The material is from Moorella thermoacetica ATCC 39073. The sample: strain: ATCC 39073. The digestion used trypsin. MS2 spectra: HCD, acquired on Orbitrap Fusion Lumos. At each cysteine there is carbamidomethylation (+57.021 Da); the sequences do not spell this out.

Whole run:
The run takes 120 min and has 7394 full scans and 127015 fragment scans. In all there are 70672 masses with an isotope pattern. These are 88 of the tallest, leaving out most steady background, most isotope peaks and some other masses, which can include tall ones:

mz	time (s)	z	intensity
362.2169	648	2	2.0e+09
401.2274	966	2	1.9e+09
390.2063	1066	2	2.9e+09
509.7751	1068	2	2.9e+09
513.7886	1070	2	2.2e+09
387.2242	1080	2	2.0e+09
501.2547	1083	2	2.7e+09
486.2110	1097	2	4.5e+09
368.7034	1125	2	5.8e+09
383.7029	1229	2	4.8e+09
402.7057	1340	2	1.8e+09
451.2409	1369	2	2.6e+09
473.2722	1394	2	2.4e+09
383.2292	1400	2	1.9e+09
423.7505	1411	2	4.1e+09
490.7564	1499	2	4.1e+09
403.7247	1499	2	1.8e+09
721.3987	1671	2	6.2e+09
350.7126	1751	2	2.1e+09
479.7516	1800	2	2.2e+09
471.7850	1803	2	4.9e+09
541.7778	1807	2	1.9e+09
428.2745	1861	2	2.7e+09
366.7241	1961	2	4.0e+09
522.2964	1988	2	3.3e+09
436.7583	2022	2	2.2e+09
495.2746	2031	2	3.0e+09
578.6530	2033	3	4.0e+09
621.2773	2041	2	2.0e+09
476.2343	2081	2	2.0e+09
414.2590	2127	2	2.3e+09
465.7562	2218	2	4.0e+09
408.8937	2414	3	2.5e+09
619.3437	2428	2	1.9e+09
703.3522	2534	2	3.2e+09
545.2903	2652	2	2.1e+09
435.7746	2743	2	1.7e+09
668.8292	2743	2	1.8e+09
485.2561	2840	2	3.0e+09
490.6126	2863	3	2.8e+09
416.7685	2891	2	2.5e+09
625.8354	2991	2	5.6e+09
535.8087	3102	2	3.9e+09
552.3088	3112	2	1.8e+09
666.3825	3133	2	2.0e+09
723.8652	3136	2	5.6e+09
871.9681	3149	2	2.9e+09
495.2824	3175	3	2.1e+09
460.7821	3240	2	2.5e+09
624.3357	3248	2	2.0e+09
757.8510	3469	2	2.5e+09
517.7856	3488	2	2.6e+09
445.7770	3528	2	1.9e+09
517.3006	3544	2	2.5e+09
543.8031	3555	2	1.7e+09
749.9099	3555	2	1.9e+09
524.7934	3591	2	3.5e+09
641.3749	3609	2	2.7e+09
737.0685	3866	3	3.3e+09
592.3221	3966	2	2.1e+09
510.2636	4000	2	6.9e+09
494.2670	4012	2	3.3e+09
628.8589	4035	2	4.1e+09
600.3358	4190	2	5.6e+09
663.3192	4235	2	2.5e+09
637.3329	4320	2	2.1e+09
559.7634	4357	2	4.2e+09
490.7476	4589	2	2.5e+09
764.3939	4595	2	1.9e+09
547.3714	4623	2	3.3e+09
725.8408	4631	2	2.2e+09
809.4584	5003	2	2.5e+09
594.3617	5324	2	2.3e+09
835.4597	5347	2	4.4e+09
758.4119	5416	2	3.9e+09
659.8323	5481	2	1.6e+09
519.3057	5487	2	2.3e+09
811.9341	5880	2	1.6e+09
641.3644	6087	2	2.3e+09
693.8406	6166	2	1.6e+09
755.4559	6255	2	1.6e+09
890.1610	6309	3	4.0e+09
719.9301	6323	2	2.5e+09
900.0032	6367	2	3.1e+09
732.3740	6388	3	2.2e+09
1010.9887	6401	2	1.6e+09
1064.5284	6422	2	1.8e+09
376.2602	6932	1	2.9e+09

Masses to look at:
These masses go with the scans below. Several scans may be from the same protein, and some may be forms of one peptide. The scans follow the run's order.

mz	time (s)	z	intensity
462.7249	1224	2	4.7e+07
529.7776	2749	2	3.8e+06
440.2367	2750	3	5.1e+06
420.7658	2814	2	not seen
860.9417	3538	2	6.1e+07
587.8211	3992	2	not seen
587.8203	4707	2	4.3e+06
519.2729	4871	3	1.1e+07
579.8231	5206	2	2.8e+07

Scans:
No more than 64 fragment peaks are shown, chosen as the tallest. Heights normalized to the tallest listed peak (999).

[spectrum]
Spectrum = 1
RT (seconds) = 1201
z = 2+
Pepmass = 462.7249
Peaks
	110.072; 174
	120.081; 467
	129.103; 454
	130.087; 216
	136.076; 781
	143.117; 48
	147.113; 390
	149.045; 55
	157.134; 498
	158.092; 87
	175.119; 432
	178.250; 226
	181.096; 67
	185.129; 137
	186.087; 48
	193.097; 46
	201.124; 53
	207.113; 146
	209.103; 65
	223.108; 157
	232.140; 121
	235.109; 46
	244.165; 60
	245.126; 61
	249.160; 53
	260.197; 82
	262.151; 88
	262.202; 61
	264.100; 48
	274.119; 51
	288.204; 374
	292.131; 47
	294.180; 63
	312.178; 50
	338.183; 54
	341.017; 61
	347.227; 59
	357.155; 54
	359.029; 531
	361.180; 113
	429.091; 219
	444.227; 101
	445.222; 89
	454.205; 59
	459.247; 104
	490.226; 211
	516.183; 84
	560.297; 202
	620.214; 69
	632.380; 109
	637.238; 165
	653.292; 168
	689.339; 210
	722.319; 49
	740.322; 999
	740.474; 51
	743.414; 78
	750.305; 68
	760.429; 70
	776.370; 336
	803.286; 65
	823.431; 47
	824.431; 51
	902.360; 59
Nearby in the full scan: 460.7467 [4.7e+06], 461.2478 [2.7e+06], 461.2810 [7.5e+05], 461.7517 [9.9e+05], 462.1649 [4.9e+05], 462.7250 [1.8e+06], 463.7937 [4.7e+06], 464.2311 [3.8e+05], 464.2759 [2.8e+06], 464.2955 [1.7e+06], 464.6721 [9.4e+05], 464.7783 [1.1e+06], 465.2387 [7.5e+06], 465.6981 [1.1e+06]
Call: ALSYEEGR, 99%
Explained peaks:
740.322 y6
136.076 immonium Y
157.134 a2
175.119 y1
490.226 y4
653.292 y5
185.129 b2
232.140 y2
361.180 y3
158.092 y1-NH3
244.165 a3
454.205 precursor-NH3 2+
722.319 y6-H2O

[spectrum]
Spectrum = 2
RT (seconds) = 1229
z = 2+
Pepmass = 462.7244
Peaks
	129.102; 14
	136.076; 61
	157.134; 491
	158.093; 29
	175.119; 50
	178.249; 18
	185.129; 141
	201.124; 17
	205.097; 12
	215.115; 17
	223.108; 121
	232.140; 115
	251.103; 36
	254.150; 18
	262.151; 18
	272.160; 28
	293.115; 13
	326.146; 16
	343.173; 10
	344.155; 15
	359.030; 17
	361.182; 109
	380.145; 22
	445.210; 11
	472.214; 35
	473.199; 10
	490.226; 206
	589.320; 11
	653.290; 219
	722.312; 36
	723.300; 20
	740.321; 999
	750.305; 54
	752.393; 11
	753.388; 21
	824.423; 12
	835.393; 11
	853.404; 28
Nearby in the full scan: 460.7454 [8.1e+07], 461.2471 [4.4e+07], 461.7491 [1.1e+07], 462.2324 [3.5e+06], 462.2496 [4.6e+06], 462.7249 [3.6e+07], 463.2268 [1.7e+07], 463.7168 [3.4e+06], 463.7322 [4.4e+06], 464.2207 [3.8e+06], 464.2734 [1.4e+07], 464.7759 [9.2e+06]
The same precursor as scan 1 and at about the same time. The peaks in common include that scan's b2, y1, y2, y3, y4, y5 and y6.
Call: ALSYEEGR, 99%
Explained peaks:
740.321 y6
157.134 a2
653.290 y5
490.226 y4
185.129 b2
223.108 internal SY-CO
232.140 y2
361.182 y3
136.076 immonium Y
175.119 y1
251.103 internal SY
722.312 y6-H2O
472.214 y4-H2O
158.093 y1-NH3
272.160 b3
853.404 y7
380.145 internal SYE
723.300 y6-NH3
254.150 b3-H2O
201.124 internal LS
215.115 y2-NH3
344.155 y3-NH3
293.115 internal YE
835.393 y7-H2O
473.199 y4-NH3
343.173 y3-H2O

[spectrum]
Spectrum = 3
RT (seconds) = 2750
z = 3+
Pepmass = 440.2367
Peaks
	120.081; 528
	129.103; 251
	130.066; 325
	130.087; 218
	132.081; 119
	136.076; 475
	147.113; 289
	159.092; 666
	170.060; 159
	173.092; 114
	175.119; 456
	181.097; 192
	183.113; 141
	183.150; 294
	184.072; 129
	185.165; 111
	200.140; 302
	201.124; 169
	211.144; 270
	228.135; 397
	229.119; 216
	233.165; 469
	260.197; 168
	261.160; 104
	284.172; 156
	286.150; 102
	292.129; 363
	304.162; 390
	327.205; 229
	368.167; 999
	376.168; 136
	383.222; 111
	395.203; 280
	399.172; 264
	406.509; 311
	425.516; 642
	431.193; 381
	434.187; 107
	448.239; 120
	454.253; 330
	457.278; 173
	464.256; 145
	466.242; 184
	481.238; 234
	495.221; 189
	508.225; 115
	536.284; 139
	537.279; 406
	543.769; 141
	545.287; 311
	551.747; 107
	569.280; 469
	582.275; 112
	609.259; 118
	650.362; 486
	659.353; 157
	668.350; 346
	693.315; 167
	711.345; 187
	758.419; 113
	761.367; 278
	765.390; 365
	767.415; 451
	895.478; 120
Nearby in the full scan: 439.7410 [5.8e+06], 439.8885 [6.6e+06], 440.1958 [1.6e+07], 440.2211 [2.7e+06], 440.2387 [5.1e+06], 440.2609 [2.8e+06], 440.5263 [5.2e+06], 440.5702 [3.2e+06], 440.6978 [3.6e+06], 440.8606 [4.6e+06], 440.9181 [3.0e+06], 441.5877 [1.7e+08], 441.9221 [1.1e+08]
Call: FIYQVVDAAHR, 99%
Explained peaks:
120.081 immonium F
136.076 immonium Y
233.165 a2
569.280 y5
175.119 y1
767.415 y7
668.350 y6
454.253 y4
327.205 internal QVV
448.239 y8 2+
895.478 y8
261.160 b2

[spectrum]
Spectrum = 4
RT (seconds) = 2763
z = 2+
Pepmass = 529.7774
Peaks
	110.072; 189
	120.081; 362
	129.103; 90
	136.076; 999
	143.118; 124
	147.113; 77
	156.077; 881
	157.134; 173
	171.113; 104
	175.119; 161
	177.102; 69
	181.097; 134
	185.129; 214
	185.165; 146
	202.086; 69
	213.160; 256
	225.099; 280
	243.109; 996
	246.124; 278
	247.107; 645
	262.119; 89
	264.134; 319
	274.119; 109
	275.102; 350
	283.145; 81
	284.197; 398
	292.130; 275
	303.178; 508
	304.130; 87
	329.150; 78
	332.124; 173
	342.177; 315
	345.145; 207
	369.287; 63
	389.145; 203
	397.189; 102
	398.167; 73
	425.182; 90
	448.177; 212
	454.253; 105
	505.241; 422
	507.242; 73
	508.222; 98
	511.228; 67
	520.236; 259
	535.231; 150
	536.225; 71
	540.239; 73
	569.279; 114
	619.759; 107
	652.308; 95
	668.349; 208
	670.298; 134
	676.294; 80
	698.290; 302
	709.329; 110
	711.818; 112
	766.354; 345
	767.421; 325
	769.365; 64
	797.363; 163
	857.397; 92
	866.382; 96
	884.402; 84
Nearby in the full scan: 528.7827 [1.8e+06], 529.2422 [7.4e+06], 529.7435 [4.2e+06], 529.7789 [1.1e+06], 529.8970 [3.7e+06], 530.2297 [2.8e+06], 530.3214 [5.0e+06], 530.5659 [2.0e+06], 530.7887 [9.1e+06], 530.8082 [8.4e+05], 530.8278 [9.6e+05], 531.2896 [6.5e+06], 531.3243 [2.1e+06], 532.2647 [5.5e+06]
Relative to scan 3, this peptide measures about 260.15 Da lighter. Recurring here: that scan's y1, y4, y5, y6 and y7.
Call: YQVVDAAHR, 70%
Explained peaks:
136.076 immonium Y
275.102 b2-NH3
767.421 y7
264.134 a2
292.130 b2
668.349 y6
110.072 immonium H
175.119 y1
569.279 y5
274.119 b2-H2O
454.253 y4

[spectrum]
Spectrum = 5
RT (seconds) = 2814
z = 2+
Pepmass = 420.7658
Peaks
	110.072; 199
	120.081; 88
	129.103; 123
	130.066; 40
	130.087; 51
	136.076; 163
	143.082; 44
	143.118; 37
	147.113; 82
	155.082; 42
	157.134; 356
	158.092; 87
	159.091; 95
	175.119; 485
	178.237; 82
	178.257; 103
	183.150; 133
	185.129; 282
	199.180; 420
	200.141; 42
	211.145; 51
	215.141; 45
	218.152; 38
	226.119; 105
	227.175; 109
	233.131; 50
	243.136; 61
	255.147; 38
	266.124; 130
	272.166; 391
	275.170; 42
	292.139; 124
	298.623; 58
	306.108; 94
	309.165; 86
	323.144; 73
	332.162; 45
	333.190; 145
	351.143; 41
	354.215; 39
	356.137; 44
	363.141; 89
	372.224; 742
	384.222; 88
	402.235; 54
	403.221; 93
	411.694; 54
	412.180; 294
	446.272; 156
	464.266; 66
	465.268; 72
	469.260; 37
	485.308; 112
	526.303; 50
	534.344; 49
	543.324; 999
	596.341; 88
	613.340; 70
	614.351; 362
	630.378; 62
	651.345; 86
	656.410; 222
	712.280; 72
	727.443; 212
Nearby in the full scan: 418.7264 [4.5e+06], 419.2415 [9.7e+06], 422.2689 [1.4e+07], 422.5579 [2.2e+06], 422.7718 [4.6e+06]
Call: LLELPGAK, 90%
Explained peaks:
372.224 y4
199.180 a2
614.351 y6
129.103 y1-H2O
485.308 y5
227.175 b2
226.119 internal PGA
596.341 y6-H2O
147.113 y1
130.087 y1-NH3
200.141 y2-H2O
275.170 y3
354.215 y4-H2O
218.152 y2

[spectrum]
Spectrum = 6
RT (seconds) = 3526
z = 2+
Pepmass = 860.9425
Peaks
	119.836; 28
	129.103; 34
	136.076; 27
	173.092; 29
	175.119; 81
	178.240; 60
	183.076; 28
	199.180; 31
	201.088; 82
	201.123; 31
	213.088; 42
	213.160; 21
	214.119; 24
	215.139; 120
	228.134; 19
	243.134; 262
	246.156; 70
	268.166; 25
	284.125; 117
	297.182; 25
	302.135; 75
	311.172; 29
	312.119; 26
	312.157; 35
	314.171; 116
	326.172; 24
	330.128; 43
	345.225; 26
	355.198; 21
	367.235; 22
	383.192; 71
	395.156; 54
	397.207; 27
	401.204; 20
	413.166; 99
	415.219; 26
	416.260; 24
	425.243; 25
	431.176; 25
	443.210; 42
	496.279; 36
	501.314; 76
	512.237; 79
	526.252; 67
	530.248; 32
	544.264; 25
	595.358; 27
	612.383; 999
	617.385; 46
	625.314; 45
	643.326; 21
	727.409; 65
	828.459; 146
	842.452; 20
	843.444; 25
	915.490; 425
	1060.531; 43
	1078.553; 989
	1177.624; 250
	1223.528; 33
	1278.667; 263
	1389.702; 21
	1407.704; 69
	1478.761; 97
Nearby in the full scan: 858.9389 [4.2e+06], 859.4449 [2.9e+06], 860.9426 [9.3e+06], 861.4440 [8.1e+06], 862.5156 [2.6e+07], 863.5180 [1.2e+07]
Call: IEAETVYSTDPVAVAR, 99%
Explained peaks:
612.383 y6
1078.553 y10
915.490 y9
1278.667 y12
243.134 b2
1177.624 y11
828.459 y8
215.139 a2
284.125 internal AET-H2O
314.171 b3
1478.761 y14
201.088 internal EA
175.119 y1
302.135 internal AET
383.192 internal DPVA
246.156 y2
1407.704 y13
526.252 b5-H2O
727.409 y7
625.314 b6-H2O
330.128 internal EAE
1060.531 y10-H2O
443.210 b4
213.088 internal DP
312.157 internal DPV
201.123 internal TV
173.092 internal EA-CO
183.076 internal EA-H2O
136.076 immonium Y
595.358 y6-NH3
312.119 internal EAE-H2O
415.219 a4
345.225 y3
268.166 internal PVA
544.264 b5
431.176 internal EAET
416.260 y4
367.235 internal PVAV
643.326 b6
1389.702 y13-H2O
401.204 internal AETV

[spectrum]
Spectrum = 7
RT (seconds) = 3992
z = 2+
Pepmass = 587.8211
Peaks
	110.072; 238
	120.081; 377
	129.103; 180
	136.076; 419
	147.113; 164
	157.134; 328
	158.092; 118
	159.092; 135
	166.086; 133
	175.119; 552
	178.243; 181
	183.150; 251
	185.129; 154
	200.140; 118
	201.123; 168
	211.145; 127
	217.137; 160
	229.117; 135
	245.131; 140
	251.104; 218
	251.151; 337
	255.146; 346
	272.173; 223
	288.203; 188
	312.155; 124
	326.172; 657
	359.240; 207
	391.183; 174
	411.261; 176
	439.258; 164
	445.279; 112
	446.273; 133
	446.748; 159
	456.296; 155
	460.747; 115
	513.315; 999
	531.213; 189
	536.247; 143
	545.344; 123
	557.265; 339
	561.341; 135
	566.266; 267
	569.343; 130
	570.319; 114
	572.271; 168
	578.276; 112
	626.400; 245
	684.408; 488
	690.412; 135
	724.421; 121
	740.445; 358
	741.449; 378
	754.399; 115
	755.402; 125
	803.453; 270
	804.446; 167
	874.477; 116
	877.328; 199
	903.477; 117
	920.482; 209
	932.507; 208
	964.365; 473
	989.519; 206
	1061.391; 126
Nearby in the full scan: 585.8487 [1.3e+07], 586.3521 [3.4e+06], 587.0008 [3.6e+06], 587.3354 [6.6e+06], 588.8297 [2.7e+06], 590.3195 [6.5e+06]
Call: MLVM[+15.9949]PAIDLR, 90%
Explained peaks:
175.119 y1
684.408 y6
288.203 y2
217.137 a2
245.131 b2
569.343 y5-H2O
158.092 y1-NH3
754.399 b7-H2O
570.319 y5-NH3
Probably mixed in: LHIHSPSFVNLGALPR, 3+, precursor 586.67. Ions: b2 251.151, y2 272.173, y4 456.296, y5 513.315, y6 626.400, y7 740.445

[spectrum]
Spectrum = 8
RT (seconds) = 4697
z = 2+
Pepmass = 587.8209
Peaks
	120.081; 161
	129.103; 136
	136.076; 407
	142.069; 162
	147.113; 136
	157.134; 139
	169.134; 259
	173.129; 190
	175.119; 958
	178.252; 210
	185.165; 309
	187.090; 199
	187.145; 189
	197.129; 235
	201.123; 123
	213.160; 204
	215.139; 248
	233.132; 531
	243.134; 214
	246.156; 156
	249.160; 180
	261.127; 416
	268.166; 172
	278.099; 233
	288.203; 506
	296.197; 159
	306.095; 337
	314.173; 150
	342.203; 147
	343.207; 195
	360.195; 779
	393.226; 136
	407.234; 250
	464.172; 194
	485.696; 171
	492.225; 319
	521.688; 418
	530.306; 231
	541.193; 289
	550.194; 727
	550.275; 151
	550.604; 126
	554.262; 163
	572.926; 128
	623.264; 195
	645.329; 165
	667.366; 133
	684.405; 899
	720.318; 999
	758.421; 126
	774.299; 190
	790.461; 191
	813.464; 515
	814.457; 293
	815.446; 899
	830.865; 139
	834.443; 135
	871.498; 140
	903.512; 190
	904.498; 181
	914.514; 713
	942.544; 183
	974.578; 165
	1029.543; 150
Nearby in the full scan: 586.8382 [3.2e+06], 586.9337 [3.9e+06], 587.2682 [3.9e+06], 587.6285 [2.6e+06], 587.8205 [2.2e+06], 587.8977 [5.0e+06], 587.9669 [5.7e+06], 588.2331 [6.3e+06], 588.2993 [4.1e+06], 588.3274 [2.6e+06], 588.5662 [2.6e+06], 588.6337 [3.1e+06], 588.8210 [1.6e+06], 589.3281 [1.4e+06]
The same precursor as scan 7, but 12 min later. A modification may sit on another residue here, which would move the fragments between the two sites. Recurring here: scan 7's y1, y2 and y6.
Call: M[+15.9949]LVMPAIDLR, 99%
Explained peaks:
175.119 y1
684.405 y6
815.446 y7
360.195 b3
914.514 y8
233.132 a2
288.203 y2
261.127 b2
197.129 b2-CH4SO
296.197 b3-CH4SO
342.203 internal IDL
Probably mixed in: LYNEYHALIDGLANR, 3+, precursor 587.97. Ions: y5 530.306, y6 645.329, y7 758.421, y8 871.498, y9 942.544

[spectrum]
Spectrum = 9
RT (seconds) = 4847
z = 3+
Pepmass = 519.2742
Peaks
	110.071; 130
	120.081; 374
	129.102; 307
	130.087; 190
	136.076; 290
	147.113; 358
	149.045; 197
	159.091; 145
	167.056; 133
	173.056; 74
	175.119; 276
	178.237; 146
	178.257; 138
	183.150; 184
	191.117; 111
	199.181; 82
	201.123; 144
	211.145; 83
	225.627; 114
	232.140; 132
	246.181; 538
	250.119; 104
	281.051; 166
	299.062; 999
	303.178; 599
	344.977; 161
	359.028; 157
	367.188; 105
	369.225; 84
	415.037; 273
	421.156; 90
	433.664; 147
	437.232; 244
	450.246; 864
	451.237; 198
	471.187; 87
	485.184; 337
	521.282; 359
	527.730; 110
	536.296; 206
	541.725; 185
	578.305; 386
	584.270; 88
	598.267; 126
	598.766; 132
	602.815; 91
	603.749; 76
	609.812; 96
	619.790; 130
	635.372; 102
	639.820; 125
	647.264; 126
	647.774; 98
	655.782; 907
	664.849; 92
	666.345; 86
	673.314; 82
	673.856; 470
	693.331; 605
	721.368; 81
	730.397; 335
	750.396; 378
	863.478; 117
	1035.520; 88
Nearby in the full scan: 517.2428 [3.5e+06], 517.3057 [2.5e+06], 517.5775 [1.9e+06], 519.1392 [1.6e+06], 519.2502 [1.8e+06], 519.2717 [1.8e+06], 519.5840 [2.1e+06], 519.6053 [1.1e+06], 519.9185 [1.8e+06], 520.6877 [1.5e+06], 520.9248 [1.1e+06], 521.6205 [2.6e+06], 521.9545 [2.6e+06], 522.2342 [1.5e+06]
Call: WLHVVDLDGAFAGR, 99%
Explained peaks:
450.246 y4
693.331 y7
303.178 y3
578.305 y6
750.396 b6
120.081 immonium F
521.282 y5
175.119 y1
437.232 b3
536.296 b4
159.091 immonium W
232.140 y2
110.071 immonium H
863.478 b7
225.627 y4 2+
635.372 b5
1035.520 b9

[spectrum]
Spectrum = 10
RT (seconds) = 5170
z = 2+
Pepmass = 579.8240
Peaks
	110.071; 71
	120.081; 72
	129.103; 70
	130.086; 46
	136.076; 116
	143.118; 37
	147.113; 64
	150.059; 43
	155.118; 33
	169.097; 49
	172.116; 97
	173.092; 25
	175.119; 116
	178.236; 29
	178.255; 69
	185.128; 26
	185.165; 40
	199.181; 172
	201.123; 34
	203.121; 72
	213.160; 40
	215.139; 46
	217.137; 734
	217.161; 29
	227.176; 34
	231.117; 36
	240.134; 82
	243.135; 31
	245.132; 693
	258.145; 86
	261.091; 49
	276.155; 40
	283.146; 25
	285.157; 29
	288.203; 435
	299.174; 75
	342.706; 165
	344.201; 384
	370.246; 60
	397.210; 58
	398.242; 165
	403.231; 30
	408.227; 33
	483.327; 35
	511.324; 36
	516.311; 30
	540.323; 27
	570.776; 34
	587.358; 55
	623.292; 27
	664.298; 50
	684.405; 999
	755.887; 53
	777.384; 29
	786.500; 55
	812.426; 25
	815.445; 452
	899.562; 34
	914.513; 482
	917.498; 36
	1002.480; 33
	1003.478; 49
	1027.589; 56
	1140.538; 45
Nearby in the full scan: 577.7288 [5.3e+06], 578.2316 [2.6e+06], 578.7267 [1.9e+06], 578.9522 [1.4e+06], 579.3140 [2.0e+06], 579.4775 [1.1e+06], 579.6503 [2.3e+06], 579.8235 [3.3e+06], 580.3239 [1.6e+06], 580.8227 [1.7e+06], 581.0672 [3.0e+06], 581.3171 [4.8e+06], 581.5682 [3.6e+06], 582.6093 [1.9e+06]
Compared with scan 8, the neutral mass is about 15.99 Da lighter. Shared peaks include scan 8's y1, y2, y6, y7 and y8. Shifted by that mass: that scan's b2 to 245.132, b3 to 344.201.
Call: MLVMPAIDLR, 99%
Explained peaks:
684.405 y6
217.137 a2
245.132 b2
914.513 y8
815.445 y7
288.203 y2
344.201 b3
342.706 y6 2+
175.119 y1
203.121 internal VM-CO
397.210 internal PAID
1027.589 y9
587.358 y5
169.097 internal PA
185.165 internal LV-CO
213.160 internal LV
231.117 internal VM
408.227 y7 2+
516.311 y4
403.231 y3
185.128 internal AI

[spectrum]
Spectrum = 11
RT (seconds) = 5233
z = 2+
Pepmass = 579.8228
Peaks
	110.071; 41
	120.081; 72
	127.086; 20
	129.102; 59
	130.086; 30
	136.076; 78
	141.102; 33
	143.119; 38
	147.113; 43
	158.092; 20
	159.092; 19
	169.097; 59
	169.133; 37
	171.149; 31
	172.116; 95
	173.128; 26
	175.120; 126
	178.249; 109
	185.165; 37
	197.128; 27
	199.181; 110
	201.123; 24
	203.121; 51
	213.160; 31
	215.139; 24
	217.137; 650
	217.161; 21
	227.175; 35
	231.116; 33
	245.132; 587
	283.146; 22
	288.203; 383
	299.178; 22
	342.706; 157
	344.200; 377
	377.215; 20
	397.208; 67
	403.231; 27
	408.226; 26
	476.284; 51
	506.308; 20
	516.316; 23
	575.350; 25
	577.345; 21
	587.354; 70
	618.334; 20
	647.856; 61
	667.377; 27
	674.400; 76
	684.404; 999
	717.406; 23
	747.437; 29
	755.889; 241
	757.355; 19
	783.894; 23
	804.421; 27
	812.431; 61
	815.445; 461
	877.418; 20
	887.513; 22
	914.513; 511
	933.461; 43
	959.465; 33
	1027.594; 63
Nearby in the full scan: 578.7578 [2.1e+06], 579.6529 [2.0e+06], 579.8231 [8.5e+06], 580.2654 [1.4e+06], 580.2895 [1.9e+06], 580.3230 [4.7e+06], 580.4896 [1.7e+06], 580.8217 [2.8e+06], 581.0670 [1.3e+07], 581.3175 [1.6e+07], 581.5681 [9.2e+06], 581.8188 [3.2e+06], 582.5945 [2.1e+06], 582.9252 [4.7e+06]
The same precursor as scan 10. Shared peaks include that scan's y4, y5, y6, y6 2+, y7, y7 2+, y8 and y9.
Call: MLVMPAIDLR, 99%
Explained peaks:
684.404 y6
217.137 a2
245.132 b2
914.513 y8
815.445 y7
288.203 y2
344.200 b3
342.706 y6 2+
175.120 y1
587.354 y5
397.208 internal PAID
1027.594 y9
169.097 internal PA
203.121 internal VM-CO
185.165 internal LV-CO
141.102 internal PA-CO
231.116 internal VM
213.160 internal LV
403.231 y3
667.377 y6-NH3
408.226 y7 2+
516.316 y4
158.092 y1-NH3

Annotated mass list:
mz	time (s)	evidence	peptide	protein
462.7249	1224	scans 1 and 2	ALSYEEGR	Phosphoenolpyruvate-protein phosphotransferase (Q2RMI3)
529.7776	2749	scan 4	YQVVDAAHR (uncertain)	Phosphoenolpyruvate-protein phosphotransferase (Q2RMI3), if the peptide is right
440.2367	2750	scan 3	FIYQVVDAAHR	Phosphoenolpyruvate-protein phosphotransferase (Q2RMI3)
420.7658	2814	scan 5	LLELPGAK	Phosphoenolpyruvate-protein phosphotransferase (Q2RMI3)
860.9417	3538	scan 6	IEAETVYSTDPVAVAR	hisA
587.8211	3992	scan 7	MLVM[+15.9949]PAIDLR	hisA
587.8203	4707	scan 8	M[+15.9949]LVMPAIDLR	hisA
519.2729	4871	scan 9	WLHVVDLDGAFAGR	hisA
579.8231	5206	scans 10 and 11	MLVMPAIDLR	hisA

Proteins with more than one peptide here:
- Scans 1, 2, 3 and 5: 3 peptides of Phosphoenolpyruvate-protein phosphotransferase (Moth_0016, Q2RMI3). These scans cover residues 484-494, 539-546 and 552-559 of its 569 residues. Scan 4 may belong here too.
- Scans 6, 7, 8, 9, 10 and 11: 3 peptides of 1-(5-phosphoribosyl)-5-[(5-phosphoribosylamino)methylideneamino] imidazole-4-carboxamide isomerase (hisA, Q2RGW1). These scans cover residues 1-10, 22-37 and 46-59 of its 243 residues.